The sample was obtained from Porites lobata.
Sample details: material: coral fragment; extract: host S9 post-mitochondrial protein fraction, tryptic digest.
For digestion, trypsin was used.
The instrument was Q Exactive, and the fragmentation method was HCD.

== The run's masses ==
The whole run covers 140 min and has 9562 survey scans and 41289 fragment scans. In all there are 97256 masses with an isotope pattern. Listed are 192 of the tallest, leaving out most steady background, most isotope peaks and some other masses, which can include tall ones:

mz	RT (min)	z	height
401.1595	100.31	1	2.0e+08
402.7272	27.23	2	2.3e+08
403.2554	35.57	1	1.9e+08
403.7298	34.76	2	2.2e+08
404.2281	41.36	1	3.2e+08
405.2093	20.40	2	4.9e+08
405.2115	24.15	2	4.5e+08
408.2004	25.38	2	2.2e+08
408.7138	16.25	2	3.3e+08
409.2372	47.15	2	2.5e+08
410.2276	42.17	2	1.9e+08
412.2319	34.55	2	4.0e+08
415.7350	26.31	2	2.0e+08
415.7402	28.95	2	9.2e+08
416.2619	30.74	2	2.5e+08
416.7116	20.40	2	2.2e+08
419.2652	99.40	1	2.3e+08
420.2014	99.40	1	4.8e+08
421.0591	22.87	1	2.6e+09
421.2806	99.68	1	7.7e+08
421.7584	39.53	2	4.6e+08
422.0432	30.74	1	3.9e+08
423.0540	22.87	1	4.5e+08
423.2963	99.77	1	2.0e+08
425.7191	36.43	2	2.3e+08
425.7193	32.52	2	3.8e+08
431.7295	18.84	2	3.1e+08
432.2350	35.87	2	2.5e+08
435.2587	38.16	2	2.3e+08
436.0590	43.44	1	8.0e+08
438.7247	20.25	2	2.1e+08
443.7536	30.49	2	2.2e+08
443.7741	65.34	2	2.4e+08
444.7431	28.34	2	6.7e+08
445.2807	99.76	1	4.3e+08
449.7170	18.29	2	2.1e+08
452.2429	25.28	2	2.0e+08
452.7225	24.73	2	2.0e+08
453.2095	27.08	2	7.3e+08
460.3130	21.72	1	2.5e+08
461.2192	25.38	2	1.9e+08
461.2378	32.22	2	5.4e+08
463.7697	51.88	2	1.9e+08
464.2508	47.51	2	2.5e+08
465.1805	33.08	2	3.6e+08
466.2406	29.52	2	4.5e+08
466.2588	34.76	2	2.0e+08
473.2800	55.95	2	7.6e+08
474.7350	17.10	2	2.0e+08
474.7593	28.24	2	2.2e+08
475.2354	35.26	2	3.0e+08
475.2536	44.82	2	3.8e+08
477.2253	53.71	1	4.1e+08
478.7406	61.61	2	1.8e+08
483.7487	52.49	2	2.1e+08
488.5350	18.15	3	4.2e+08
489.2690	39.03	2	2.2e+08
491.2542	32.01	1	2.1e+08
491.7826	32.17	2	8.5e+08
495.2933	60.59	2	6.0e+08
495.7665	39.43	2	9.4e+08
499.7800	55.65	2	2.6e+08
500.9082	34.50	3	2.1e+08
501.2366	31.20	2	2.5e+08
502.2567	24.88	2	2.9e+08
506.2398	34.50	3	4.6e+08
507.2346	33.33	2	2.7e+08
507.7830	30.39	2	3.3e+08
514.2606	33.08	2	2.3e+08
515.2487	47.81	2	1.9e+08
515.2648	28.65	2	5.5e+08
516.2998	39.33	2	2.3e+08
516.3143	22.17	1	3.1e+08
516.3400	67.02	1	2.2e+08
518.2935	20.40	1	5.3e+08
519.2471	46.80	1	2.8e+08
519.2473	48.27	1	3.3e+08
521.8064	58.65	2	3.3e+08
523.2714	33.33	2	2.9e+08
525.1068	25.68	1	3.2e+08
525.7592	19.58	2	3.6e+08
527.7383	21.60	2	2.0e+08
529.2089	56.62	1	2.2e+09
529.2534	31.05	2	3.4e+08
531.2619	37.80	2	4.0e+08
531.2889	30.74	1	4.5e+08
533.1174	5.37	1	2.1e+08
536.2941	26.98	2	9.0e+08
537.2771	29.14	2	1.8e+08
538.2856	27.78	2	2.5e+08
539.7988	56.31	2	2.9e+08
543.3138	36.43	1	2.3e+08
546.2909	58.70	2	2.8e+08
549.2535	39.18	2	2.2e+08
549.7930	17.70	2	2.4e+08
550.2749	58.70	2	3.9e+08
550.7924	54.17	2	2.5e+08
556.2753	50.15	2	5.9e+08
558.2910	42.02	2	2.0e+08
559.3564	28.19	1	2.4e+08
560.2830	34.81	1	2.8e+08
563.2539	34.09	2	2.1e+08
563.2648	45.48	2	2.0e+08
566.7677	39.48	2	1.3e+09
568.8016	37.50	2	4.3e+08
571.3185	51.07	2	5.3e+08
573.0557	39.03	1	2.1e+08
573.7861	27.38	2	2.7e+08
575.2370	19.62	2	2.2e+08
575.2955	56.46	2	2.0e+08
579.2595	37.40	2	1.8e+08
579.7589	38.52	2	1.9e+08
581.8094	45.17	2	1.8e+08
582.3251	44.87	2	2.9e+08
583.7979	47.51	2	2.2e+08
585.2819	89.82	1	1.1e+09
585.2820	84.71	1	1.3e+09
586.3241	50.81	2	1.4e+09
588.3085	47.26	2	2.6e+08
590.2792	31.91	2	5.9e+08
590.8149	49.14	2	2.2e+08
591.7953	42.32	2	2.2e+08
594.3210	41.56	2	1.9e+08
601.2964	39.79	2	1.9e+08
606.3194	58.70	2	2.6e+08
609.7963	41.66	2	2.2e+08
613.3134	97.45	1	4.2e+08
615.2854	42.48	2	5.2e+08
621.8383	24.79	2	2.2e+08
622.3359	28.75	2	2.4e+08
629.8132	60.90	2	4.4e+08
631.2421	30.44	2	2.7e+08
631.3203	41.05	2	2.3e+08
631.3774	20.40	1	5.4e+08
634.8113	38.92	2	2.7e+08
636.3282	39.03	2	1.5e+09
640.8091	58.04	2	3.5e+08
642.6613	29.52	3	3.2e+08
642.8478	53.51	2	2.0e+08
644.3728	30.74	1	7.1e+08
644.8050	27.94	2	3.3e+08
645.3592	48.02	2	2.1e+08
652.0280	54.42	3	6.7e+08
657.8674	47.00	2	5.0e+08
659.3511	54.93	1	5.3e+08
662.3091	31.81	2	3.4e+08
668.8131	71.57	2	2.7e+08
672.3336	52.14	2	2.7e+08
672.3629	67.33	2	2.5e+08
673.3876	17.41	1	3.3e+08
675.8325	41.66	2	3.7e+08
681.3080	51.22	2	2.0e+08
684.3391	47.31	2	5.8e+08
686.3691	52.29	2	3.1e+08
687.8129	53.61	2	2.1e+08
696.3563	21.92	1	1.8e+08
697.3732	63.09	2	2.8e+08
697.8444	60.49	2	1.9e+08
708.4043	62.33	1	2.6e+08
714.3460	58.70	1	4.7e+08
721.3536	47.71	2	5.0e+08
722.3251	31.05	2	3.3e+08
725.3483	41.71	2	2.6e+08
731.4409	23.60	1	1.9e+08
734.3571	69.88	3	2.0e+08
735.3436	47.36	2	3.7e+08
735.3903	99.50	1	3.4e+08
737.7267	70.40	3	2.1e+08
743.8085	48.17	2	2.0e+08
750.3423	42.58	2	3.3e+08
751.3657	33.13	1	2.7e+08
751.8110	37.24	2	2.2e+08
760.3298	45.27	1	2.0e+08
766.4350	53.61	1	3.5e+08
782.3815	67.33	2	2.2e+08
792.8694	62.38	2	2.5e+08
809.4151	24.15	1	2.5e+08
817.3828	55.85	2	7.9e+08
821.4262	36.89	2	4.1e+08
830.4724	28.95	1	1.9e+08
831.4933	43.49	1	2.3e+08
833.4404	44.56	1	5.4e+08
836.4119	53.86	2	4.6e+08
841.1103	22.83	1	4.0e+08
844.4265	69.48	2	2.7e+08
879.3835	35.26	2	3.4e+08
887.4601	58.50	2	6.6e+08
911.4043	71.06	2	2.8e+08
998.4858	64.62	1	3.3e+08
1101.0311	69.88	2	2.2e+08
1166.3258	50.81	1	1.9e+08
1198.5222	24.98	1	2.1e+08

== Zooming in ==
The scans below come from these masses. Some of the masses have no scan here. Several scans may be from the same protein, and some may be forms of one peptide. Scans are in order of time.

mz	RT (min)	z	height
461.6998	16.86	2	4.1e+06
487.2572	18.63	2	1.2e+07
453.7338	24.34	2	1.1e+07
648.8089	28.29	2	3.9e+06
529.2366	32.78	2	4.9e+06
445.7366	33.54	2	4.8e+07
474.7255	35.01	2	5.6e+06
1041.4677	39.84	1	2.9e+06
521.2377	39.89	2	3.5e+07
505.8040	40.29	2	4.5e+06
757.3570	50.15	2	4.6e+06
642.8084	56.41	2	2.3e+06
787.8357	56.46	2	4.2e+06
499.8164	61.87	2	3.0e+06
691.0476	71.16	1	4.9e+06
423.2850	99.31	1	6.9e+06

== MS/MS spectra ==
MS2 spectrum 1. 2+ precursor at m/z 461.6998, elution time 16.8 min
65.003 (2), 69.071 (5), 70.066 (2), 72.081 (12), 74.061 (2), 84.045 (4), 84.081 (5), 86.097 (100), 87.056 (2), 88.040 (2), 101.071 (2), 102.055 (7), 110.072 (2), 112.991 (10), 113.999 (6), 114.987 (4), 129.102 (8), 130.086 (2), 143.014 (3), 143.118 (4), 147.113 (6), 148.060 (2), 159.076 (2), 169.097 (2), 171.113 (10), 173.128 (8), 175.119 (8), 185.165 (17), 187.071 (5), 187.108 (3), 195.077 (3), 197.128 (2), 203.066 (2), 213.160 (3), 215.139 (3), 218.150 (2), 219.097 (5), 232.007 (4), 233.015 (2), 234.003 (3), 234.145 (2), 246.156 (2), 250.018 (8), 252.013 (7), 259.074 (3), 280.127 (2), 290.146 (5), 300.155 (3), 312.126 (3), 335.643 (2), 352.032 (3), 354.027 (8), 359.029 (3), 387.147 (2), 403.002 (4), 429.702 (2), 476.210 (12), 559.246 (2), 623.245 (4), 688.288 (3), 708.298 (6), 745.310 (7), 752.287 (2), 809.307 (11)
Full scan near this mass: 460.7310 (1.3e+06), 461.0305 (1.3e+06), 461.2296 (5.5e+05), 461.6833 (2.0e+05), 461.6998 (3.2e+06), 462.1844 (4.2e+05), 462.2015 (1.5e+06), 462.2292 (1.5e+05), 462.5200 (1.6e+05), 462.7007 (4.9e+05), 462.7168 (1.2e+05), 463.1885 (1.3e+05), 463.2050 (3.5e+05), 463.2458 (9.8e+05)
Peptide: IGEM(ox)GEDR
How sure: firm
Other contenders: none in contention
Peaks accounted for: y1 175.119, y2 290.146, y4 476.210, y5 623.245, y5++ 312.126, y6 752.287, y7 809.307, b2 171.113, b3 300.155, y5-CH4SO 559.246, y5-CH4SO++ 280.127, y6-CH4SO 688.288, y7-CH4SO 745.310, a2 143.118, precursor-CH4SO++ 429.702, GE-CO internal 159.076, GE internal 187.071, imm. E-H2O 84.045, imm. L/I 86.097, imm. D 88.040, imm. E 102.055

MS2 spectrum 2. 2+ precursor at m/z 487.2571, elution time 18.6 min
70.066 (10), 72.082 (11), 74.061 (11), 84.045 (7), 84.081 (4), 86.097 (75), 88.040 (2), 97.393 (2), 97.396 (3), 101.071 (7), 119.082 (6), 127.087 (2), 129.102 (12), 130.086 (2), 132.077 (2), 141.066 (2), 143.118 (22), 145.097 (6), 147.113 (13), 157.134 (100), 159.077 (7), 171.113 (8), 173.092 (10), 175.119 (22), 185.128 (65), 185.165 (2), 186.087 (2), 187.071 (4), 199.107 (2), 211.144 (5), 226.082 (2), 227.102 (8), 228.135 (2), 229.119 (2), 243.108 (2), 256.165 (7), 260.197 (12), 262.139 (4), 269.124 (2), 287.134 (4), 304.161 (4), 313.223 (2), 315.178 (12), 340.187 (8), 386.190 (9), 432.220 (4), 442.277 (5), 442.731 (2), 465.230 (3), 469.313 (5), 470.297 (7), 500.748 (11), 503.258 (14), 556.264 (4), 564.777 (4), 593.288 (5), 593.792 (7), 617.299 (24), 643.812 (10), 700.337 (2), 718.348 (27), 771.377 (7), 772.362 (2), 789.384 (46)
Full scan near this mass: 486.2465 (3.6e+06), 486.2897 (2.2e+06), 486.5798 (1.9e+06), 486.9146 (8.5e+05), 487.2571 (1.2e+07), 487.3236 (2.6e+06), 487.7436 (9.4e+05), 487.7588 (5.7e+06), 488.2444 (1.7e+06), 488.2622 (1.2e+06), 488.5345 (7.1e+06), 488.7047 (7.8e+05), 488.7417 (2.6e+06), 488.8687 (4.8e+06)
Peptide: ALATNAQER
How sure: firm
Other contenders: none in contention
Peaks accounted for: y1 175.119, y2 304.161, y3 432.220, y4 503.258, y5 617.299, y6 718.348, y7 789.384, b2 185.128, b3 256.165, y2-NH3 287.134, y6-H2O 700.337, y7-H2O 771.377, y7-NH3 772.362, y7-H2O++ 386.190, y8-H2O++ 442.731, a2 157.134, AT-CO internal 145.097, AT internal 173.092, NA internal 186.087, imm. T 74.061, imm. E-H2O 84.045, imm. L/I 86.097, imm. Q 101.071

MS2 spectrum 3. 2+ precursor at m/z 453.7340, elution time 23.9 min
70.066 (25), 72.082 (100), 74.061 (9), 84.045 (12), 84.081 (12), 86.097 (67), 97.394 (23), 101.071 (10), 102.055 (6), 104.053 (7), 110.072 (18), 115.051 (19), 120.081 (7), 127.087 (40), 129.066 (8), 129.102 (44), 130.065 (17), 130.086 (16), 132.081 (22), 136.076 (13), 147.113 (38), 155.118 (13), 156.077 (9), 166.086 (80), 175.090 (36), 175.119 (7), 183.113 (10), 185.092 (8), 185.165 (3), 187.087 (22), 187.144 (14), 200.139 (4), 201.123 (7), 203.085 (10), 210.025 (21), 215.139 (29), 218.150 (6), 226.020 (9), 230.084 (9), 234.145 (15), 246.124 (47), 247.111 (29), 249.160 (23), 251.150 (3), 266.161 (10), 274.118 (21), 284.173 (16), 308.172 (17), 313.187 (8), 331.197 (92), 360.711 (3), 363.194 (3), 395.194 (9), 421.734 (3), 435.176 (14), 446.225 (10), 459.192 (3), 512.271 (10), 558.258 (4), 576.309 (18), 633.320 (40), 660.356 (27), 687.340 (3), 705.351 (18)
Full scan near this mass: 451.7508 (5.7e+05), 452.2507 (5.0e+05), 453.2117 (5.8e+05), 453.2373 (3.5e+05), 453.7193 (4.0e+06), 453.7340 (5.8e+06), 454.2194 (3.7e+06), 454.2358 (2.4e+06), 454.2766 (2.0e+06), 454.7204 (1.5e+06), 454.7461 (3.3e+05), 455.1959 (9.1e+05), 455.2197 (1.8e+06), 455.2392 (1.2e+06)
Peptide: VM(ox)TIDPSK
How sure: firm
Other contenders: none in contention
Peaks accounted for: y1 147.113, y2 234.145, y3 331.197, y4 446.225, y6 660.356, b2 247.111, y1-H2O 129.102, y1-NH3 130.086, y3-H2O 313.187, y7-H2O++ 395.194, b2-CH4SO 183.113, b5-CH4SO 512.271, b5-H2O 558.258, precursor-CH4SO++ 421.734, imm. P 70.066, imm. V 72.082, imm. T 74.061, imm. K-NH3 84.081, imm. L/I 86.097, imm. M 104.053

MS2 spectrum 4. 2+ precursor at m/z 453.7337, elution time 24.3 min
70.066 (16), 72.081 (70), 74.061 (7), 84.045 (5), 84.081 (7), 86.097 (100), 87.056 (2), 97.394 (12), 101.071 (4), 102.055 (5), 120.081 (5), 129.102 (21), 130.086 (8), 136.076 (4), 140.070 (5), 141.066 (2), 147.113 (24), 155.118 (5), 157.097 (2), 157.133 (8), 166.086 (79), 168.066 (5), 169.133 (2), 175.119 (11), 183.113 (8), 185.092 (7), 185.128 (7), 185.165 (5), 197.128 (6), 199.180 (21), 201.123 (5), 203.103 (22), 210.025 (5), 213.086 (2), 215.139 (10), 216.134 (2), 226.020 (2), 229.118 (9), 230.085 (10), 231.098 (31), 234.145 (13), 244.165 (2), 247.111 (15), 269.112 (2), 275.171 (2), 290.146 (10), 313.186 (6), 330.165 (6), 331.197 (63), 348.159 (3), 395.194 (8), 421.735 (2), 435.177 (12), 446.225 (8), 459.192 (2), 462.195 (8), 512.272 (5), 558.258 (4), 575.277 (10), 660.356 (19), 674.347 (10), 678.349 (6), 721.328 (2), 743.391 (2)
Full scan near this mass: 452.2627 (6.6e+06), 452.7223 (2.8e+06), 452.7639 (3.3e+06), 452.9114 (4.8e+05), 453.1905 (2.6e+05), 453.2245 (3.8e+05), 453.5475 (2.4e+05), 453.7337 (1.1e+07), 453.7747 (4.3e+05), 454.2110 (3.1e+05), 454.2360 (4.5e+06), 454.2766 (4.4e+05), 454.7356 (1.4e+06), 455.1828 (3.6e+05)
The same precursor as scan 3 and at about the same time. Shared peaks include that scan's b2, y1, y2, y3, y4 and y6.
Peptide: VM(ox)TIDPSK
How sure: firm
Other contenders: none in contention
Peaks accounted for: y1 147.113, y2 234.145, y3 331.197, y4 446.225, y6 660.356, b2 247.111, b3 348.159, y1-H2O 129.102, y1-NH3 130.086, y2-H2O 216.134, y3-H2O 313.186, y7-CH4SO 743.391, y7-H2O++ 395.194, b2-CH4SO 183.113, b5-CH4SO 512.272, b5-H2O 558.258, precursor-CH4SO++ 421.735, PS-CO internal 157.097, PS internal 185.092, TI-H2O internal 197.128, ID-CO internal 201.123, DP internal 213.086, TI internal 215.139, ID internal 229.118, TID internal 330.165, imm. P 70.066, imm. V 72.081, imm. T 74.061, imm. K-NH3 84.081, imm. L/I 86.097

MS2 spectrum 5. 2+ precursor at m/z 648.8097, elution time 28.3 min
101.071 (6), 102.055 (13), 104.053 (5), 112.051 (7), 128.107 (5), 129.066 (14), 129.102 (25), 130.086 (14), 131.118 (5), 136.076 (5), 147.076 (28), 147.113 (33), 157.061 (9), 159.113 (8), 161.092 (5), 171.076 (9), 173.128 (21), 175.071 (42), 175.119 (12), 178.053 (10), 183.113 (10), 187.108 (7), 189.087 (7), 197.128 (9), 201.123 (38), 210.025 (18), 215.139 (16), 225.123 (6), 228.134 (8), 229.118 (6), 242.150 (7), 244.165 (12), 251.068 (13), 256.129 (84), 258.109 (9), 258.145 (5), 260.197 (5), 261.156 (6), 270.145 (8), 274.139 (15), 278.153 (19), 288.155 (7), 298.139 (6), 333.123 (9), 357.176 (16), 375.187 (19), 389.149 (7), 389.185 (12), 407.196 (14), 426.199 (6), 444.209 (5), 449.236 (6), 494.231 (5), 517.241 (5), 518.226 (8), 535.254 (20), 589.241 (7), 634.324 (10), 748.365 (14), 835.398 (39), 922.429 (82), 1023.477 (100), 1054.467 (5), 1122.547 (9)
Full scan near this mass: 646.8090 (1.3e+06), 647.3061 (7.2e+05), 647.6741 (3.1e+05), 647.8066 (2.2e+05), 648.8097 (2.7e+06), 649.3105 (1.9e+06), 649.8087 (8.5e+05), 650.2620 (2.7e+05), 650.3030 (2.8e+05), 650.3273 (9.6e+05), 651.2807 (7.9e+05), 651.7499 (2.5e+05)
Peptide: SSVTSSNVQEMK
How sure: firm
Other contenders: none in contention
Peaks accounted for: y1 147.113, y2 278.153, y3 407.196, y4 535.254, y5 634.324, y6 748.365, y7 835.398, y8 922.429, y9 1023.477, y10 1122.547, b2 175.071, b3 274.139, b4 375.187, y1-H2O 129.102, y1-NH3 130.086, y3-H2O 389.185, y4-H2O 517.241, y4-NH3 518.226, b2-H2O 157.061, b3-H2O 256.129, b4-H2O 357.176, b5-H2O 444.209, a2 147.076, SV-CO internal 159.113, TS-CO internal 161.092, TS-H2O internal 171.076, VT-CO internal 173.128, VT-H2O internal 183.113, SV internal 187.108, TS internal 189.087, VT internal 201.123, VQ internal 228.134, QE internal 258.109, SVT-H2O internal 270.145, SVT internal 288.155, QEM internal 389.149, imm. Q 101.071, imm. E 102.055, imm. M 104.053

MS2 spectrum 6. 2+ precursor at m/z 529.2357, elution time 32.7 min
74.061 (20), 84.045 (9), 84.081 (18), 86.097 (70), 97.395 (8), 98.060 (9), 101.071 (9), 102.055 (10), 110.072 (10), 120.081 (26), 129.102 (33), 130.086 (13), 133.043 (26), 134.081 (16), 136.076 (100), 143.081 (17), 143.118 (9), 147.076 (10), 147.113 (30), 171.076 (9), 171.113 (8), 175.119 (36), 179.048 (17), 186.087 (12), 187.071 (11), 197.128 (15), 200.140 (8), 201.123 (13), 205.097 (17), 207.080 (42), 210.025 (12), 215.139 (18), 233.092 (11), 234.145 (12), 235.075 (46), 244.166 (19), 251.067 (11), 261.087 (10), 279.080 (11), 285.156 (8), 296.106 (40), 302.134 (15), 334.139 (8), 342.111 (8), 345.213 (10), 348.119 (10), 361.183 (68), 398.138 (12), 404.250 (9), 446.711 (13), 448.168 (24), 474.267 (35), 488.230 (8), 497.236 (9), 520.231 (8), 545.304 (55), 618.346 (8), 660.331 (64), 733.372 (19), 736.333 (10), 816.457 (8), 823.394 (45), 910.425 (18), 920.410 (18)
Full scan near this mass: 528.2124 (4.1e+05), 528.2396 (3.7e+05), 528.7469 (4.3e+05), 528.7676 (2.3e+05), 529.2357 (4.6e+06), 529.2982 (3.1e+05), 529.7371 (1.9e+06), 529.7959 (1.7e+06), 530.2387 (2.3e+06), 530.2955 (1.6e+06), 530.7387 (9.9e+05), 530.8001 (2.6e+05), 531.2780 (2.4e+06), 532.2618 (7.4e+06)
Peptide: M(ox)SYDALGER
How sure: firm
Other contenders: none in contention
Peaks accounted for: y1 175.119, y3 361.183, y4 474.267, y5 545.304, y6 660.331, y7 823.394, y8 910.425, b2 235.075, b3 398.138, y8-H2O++ 446.711, b2-CH4SO 171.076, b3-CH4SO 334.139, a2 207.080, precursor-CH4SO++ 497.236, precursor-H2O++ 520.231, LG-CO internal 143.118, LG internal 171.113, DA internal 187.071, imm. E-H2O 84.045, imm. L/I 86.097, imm. E 102.055, imm. Y 136.076

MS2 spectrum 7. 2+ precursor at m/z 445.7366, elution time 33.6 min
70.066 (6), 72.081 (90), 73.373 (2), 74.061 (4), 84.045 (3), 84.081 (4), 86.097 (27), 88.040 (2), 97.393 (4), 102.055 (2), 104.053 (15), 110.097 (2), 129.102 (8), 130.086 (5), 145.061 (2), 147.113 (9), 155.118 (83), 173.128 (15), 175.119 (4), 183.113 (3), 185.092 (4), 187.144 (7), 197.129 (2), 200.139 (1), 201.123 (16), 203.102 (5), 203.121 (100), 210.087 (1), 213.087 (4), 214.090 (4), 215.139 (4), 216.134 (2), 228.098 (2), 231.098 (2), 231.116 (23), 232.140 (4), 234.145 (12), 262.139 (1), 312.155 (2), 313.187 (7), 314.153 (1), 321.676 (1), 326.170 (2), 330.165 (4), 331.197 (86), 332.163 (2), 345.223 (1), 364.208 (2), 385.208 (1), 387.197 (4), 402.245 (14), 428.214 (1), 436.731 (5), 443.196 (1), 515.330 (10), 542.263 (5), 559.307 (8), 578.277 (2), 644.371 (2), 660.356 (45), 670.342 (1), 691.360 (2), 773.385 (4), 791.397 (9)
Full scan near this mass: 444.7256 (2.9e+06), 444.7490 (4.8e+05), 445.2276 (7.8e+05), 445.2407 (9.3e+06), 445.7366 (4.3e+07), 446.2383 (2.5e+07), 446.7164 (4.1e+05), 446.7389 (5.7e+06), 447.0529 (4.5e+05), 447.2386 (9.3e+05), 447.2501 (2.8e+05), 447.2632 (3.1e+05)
Compared with scan 4, this peptide measures about 15.99 Da lighter. Shared peaks include that scan's y1, y2, y3 and y6. Shifted by that mass: scan 4's b2 to 231.116, b3 to 332.163.
Peptide: VMTIDPSK
How sure: firm
Other contenders: none in contention
Peaks accounted for: y1 147.113, y2 234.145, y3 331.197, y5 559.307, y6 660.356, y7 791.397, b2 231.116, b3 332.163, y1-H2O 129.102, y1-NH3 130.086, y2-H2O 216.134, y3-H2O 313.187, y4-H2O 428.214, y6-H2O++ 321.676, y7-H2O 773.385, y7-H2O++ 387.197, b3-H2O 314.153, b5-H2O 542.263, a2 203.121, precursor-H2O++ 436.731, PS internal 185.092, TI-CO internal 187.144, TI-H2O internal 197.129, DP internal 213.087, TI internal 215.139, TID-H2O internal 312.155, IDP internal 326.170, TID internal 330.165, imm. P 70.066, imm. V 72.081, imm. T 74.061, imm. K-NH3 84.081, imm. L/I 86.097, imm. D 88.040, imm. M 104.053

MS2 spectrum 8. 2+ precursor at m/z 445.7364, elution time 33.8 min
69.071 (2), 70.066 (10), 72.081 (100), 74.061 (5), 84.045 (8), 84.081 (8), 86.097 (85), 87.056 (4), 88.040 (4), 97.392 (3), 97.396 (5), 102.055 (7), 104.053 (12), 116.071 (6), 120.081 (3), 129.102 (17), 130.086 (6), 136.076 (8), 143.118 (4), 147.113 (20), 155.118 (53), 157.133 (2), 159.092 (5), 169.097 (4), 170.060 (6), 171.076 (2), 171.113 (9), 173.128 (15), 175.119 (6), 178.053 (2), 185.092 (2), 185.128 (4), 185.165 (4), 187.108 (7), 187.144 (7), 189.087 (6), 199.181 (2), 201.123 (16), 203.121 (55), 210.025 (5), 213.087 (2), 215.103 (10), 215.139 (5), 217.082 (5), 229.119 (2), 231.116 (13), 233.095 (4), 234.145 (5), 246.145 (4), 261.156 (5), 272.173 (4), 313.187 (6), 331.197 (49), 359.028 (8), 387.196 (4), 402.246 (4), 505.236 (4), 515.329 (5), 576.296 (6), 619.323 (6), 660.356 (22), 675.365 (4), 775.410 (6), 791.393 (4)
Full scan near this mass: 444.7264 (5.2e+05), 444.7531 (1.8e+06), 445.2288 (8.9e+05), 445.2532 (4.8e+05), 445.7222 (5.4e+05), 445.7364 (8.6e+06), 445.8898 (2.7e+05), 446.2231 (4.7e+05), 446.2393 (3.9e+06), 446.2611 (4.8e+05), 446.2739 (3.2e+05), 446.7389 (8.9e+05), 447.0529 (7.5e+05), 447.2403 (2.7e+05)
The same precursor as scan 7 and at about the same time. The peaks in common include that scan's b2, y1, y2, y3, y6 and y7.
Peptide: VMTIDPSK
How sure: good
Other contenders: none in contention
Peaks accounted for: y1 147.113, y2 234.145, y3 331.197, y6 660.356, y7 791.393, b2 231.116, y1-H2O 129.102, y1-NH3 130.086, y3-H2O 313.187, y4-NH3++ 215.103, y7-H2O++ 387.196, a2 203.121, PS internal 185.092, TI-CO internal 187.144, ID-CO internal 201.123, DP internal 213.087, TI internal 215.139, ID internal 229.119, MT internal 233.095, imm. P 70.066, imm. V 72.081, imm. T 74.061, imm. K-NH3 84.081, imm. L/I 86.097, imm. D 88.040, imm. M 104.053

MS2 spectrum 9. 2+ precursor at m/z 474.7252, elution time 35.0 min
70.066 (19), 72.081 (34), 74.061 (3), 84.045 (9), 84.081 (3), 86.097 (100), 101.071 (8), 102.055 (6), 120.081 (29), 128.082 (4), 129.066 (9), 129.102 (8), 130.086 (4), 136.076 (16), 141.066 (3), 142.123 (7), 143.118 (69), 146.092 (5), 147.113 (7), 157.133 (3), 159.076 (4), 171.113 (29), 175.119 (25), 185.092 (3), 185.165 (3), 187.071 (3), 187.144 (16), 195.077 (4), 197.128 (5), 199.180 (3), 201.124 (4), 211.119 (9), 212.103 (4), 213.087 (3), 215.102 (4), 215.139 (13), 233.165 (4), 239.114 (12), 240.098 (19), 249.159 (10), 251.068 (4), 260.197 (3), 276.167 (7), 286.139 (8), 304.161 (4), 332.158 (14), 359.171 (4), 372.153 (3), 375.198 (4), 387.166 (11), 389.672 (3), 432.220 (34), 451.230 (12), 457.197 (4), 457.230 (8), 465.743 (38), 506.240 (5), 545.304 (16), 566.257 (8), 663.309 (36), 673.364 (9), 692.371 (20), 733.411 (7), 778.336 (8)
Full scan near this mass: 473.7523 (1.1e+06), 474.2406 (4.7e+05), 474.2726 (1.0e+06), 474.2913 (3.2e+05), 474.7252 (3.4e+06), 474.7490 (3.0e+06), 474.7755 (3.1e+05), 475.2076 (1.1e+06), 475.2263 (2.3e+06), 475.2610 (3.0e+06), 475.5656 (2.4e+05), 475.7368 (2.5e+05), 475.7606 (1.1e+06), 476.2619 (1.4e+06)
Peptide: AVDPDFER
How sure: good
Other contenders: none in contention
Peaks accounted for: y1 175.119, y2 304.161, y3 451.230, y4 566.257, y5 663.309, y5++ 332.158, y6 778.336, y6++ 389.672, b2 171.113, b3 286.139, a2 143.118, imm. P 70.066, imm. V 72.081, imm. E-H2O 84.045, imm. E 102.055, imm. F 120.081

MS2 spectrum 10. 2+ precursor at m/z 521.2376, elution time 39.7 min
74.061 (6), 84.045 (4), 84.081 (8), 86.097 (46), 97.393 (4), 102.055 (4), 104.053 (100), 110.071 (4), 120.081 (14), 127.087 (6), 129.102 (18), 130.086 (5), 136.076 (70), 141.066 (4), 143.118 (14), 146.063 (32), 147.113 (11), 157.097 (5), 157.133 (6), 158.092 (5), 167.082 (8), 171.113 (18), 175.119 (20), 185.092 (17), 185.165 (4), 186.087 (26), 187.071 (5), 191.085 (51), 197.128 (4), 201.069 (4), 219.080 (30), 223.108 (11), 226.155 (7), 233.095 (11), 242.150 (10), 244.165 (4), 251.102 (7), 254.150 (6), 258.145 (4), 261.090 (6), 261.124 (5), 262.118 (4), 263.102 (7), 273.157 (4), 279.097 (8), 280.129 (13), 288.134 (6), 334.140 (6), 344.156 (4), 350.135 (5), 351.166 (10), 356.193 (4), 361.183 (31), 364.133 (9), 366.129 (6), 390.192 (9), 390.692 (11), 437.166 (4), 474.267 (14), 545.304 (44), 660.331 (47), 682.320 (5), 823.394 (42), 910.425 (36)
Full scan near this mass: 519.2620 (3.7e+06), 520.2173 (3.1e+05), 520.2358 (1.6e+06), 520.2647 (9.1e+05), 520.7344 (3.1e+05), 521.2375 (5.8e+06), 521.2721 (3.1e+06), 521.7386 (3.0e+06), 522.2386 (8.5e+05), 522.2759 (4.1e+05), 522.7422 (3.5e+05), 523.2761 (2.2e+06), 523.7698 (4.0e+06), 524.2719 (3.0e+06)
Relative to scan 6, the neutral mass is about 16.00 Da lighter. Recurring here: that scan's y1, y3, y4, y5, y6, y7 and y8. Shifted by that mass: scan 6's b2 to 219.080.
Peptide: MSYDALGER
How sure: firm
Other contenders: none in contention
Peaks accounted for: y1 175.119, y3 361.183, y4 474.267, y5 545.304, y5++ 273.157, y6 660.331, y7 823.394, y8 910.425, b2 219.080, y1-NH3 158.092, y3-NH3 344.156, b2-H2O 201.069, b3-H2O 364.133, a2 191.085, LG-CO internal 143.118, LG internal 171.113, DA internal 187.071, SY-CO internal 223.108, ALG internal 242.150, SY internal 251.102, YD internal 279.097, YDA internal 350.135, SYD internal 366.129, SYDA internal 437.166, imm. E-H2O 84.045, imm. L/I 86.097, imm. E 102.055, imm. M 104.053, imm. Y 136.076

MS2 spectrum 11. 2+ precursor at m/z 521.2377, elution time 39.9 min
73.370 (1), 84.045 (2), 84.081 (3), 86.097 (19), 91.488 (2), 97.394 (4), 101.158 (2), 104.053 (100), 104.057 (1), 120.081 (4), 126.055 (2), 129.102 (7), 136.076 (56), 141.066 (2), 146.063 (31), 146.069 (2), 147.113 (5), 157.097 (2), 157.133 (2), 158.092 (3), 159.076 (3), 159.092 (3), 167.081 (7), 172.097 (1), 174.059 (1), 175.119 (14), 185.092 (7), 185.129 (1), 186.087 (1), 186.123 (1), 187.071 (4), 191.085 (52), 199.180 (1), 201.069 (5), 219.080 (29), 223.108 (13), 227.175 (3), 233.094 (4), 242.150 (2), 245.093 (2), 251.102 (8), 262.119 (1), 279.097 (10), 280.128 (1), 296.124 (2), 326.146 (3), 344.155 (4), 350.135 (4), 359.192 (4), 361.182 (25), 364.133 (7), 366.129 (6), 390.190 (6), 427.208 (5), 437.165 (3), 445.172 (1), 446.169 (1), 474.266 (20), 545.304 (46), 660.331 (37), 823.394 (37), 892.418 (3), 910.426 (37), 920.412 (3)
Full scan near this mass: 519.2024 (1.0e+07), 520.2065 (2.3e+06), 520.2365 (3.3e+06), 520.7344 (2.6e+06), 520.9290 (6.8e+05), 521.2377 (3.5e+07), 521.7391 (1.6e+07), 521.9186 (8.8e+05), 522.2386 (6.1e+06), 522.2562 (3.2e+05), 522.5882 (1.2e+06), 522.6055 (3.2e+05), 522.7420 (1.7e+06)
The same precursor as scan 10 and at about the same time. Shared peaks include scan 10's b2, y1, y3, y4, y5, y6, y7 and y8.
Peptide: MSYDALGER
How sure: firm
Other contenders: none in contention
Peaks accounted for: y1 175.119, y3 361.182, y4 474.266, y5 545.304, y6 660.331, y7 823.394, y8 910.426, b2 219.080, y1-NH3 158.092, y3-NH3 344.155, y8-H2O 892.418, b2-H2O 201.069, b3-H2O 364.133, a2 191.085, AL-CO internal 157.133, DA-CO internal 159.076, AL internal 185.129, DA internal 187.071, SY-CO internal 223.108, ALG internal 242.150, SY internal 251.102, YD internal 279.097, YDA internal 350.135, SYD internal 366.129, SYDA internal 437.165, imm. E-H2O 84.045, imm. L/I 86.097, imm. M 104.053, imm. Y 136.076

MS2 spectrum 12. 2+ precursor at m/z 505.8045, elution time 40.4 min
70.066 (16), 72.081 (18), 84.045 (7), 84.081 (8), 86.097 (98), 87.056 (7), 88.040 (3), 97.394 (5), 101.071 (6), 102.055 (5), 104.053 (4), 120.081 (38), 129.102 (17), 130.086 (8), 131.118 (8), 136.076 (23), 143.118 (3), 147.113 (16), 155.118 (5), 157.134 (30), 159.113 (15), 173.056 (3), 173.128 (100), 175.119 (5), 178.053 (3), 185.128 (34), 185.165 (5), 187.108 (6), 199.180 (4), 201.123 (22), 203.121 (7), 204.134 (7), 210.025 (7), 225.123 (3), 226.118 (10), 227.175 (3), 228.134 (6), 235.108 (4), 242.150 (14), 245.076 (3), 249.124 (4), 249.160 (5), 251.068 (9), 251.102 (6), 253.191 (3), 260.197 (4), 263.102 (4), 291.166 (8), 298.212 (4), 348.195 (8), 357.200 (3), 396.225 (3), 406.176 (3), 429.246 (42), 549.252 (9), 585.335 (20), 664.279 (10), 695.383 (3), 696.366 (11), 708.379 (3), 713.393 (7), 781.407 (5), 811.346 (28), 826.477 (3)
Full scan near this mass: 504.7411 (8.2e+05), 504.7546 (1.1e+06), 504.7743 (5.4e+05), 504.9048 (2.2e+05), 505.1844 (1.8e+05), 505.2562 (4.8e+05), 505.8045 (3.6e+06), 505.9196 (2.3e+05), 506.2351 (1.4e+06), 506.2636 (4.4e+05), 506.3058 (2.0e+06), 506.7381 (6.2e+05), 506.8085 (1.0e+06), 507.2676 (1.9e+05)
Peptide: ALLQGVPQGK
How sure: firm
Other contenders: none in contention
Peaks accounted for: y1 147.113, y2 204.134, y4 429.246, y6 585.335, y7 713.393, y7++ 357.200, y8 826.477, b2 185.128, b3 298.212, y1-H2O 129.102, y1-NH3 130.086, y2-NH3 187.108, y7-NH3 696.366, a2 157.134, LL-CO internal 199.180, PQ internal 226.118, LL internal 227.175, LQ internal 242.150, imm. P 70.066, imm. V 72.081, imm. Q-NH3 84.045, imm. K-NH3 84.081, imm. L/I 86.097, imm. Q 101.071
Likely also present: SLFDEEGSK/2 at m/z 506.24, with b2 201.123, y3 291.166, y5 549.252, y6 664.279, y7 811.346

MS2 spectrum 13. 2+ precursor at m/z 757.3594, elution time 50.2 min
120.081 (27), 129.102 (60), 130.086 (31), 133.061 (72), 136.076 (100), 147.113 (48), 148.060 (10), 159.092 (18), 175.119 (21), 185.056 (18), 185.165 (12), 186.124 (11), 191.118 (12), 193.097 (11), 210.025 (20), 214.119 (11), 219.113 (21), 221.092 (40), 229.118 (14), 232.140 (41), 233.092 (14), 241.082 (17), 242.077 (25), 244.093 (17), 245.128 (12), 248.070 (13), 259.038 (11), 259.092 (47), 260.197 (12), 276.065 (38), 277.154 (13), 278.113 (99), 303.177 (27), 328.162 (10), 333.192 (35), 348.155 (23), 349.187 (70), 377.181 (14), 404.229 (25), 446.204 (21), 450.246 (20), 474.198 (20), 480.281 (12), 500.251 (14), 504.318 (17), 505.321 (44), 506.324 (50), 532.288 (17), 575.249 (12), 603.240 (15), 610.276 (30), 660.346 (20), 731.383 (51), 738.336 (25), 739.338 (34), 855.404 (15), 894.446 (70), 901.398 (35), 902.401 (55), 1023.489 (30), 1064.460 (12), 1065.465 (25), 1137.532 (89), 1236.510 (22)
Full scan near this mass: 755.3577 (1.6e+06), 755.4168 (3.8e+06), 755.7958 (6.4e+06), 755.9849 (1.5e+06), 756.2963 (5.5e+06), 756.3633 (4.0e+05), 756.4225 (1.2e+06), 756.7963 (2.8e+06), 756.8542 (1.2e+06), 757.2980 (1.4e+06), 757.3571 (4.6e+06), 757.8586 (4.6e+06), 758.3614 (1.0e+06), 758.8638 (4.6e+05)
Peptide: YGGVNEYAQQAWK
How sure: firm
Other contenders: none in contention
Peaks accounted for: y1 147.113, y2 333.192, y3 404.229, y4 532.288, y5 660.346, y6 731.383, y7 894.446, y8 1023.489, y9 1137.532, b2 221.092, b3 278.113, b4 377.181, y1-H2O 129.102, y1-NH3 130.086, b5-NH3 474.198, b6-NH3 603.240, a2 193.097, a4 349.187, GGV internal 214.119, AQQ internal 328.162, imm. Y 136.076, imm. W 159.092

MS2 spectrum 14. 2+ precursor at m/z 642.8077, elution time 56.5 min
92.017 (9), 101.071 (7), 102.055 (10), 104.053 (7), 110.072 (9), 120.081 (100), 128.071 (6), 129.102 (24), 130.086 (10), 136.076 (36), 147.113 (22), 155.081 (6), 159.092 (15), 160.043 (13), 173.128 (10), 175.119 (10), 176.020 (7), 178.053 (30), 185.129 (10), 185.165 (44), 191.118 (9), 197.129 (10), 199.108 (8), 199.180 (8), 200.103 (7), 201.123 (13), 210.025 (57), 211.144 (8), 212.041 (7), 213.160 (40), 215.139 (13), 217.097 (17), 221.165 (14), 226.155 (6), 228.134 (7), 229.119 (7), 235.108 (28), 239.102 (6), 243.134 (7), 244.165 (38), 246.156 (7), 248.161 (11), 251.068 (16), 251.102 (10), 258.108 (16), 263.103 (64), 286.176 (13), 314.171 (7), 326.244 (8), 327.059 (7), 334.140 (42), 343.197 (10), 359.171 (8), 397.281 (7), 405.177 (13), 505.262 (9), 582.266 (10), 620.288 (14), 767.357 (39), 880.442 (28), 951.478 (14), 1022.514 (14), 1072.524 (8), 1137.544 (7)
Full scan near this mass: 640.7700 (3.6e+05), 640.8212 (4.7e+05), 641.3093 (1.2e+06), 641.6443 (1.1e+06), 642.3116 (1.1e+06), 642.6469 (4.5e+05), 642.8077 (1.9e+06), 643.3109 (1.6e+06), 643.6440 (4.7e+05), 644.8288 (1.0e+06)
Peptide: FDAALFDQETK
How sure: firm
Other contenders: none in contention
Peaks accounted for: y1 147.113, y2 248.161, y4 505.262, y5 620.288, y6 767.357, y7 880.442, y8 951.478, y9 1022.514, y10 1137.544, b2 263.103, b3 334.140, b4 405.177, y1-H2O 129.102, y1-NH3 130.086, a2 235.108, DAA internal 258.108, imm. Q 101.071, imm. E 102.055, imm. F 120.081

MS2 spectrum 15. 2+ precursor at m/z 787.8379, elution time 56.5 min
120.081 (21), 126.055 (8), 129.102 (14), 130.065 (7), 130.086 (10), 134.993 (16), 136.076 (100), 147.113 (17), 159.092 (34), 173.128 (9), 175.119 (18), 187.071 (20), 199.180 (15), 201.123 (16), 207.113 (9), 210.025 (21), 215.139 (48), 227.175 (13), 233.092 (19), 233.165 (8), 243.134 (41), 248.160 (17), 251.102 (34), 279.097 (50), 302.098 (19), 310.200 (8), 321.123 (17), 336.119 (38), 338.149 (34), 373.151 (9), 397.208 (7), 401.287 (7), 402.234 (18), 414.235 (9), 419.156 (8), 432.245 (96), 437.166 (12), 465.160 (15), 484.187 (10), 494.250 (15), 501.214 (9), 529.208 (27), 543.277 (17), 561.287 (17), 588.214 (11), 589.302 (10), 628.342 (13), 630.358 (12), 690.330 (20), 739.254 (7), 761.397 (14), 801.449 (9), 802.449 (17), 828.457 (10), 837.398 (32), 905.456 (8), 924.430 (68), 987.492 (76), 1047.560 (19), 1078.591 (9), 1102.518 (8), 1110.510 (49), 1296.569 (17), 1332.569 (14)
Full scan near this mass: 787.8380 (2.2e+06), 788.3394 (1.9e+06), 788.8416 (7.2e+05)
Peptide: YDGEWSFEEPSTK
How sure: firm
Other contenders: none in contention
Peaks accounted for: y1 147.113, y2 248.160, y4 432.245, y5 561.287, y6 690.330, y7 837.398, y8 924.430, y9 1110.510, y11 1296.569, b2 279.097, b3 336.119, b4 465.160, y1-H2O 129.102, y1-NH3 130.086, y4-H2O 414.235, y5-H2O 543.277, a2 251.102, a4 437.166, GE internal 187.071, DGE internal 302.098, GEW internal 373.151, imm. F 120.081, imm. Y 136.076, imm. W 159.092

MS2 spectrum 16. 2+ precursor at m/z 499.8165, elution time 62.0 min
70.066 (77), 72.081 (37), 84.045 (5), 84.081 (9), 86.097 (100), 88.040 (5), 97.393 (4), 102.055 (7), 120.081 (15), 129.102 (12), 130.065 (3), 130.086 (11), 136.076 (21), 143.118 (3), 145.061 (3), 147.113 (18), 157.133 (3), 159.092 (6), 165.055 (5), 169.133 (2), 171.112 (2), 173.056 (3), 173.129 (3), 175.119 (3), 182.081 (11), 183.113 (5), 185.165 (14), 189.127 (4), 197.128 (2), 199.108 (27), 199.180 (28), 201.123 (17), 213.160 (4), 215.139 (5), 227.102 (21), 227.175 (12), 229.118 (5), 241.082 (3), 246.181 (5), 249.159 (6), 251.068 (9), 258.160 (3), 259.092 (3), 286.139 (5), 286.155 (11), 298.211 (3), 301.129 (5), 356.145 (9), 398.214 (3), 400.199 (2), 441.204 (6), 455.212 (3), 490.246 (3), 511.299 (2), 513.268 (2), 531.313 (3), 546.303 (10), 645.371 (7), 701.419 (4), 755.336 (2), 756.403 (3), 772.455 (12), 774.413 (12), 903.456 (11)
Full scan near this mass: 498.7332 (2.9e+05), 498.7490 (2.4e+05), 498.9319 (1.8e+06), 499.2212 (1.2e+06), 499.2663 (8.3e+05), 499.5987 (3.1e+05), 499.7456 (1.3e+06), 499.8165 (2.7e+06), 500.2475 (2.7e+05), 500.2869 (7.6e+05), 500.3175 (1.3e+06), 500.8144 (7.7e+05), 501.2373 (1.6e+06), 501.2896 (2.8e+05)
Peptide: LLAAVAEALK
How sure: good
Other contenders: none in contention
Peaks accounted for: y1 147.113, y5 531.313, y7 701.419, y8 772.455, b2 227.175, b3 298.211, y1-H2O 129.102, y1-NH3 130.086, a2 199.180, imm. V 72.081, imm. E-H2O 84.045, imm. K-NH3 84.081, imm. L/I 86.097, imm. E 102.055

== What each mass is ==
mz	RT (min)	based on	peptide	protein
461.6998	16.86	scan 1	IGEM(ox)GEDR	Ependymin (A0ABN8RVK4)
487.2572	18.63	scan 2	ALATNAQER	Alpha-N-acetylglucosaminidase (A0ABN8R0S6)
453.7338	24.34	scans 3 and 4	VM(ox)TIDPSK	Ependymin (A0ABN8RVK4)
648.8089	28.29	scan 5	SSVTSSNVQEMK	Mab-21-like HhH/H2TH-like domain-containing protein (A0ABN8NKM2)
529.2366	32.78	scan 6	M(ox)SYDALGER	Ependymin (A0ABN8RVK4)
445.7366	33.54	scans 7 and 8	VMTIDPSK	Ependymin (A0ABN8RVK4)
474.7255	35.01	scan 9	AVDPDFER	Mab-21-like HhH/H2TH-like domain-containing protein (A0ABN8NKM2)
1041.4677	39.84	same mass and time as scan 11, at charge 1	MSYDALGER	Ependymin (A0ABN8RVK4)
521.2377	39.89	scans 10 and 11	MSYDALGER	Ependymin (A0ABN8RVK4)
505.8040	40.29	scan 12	ALLQGVPQGK	Alpha-N-acetylglucosaminidase (A0ABN8R0S6)
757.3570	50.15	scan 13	YGGVNEYAQQAWK	Alpha-N-acetylglucosaminidase (A0ABN8R0S6)
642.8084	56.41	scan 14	FDAALFDQETK	Alpha-N-acetylglucosaminidase (A0ABN8R0S6)
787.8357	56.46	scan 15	YDGEWSFEEPSTK	Calnexin (A0ABN8NYP3)
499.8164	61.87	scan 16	LLAAVAEALK	Mab-21-like HhH/H2TH-like domain-containing protein (A0ABN8NKM2)
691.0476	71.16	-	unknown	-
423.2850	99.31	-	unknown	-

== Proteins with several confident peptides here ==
- Scans 1, 3, 4, 6, 7, 8, 10 and 11: 3 peptides of Ependymin (PLOB_00028505, A0ABN8RVK4). These scans cover residues 32-39, 47-55 and 137-144 of its 192 residues.
- Scans 2, 12, 13 and 14: 4 peptides of Alpha-N-acetylglucosaminidase (PLOB_00011501, A0ABN8R0S6). These scans cover residues 395-404, 509-521, 651-659 and 721-731 of its 763 residues.
- Scans 5, 9 and 16: 3 peptides of Mab-21-like HhH/H2TH-like domain-containing protein (PLOB_00020521, A0ABN8NKM2). These scans cover residues 42-53, 124-131 and 392-401 of its 487 residues.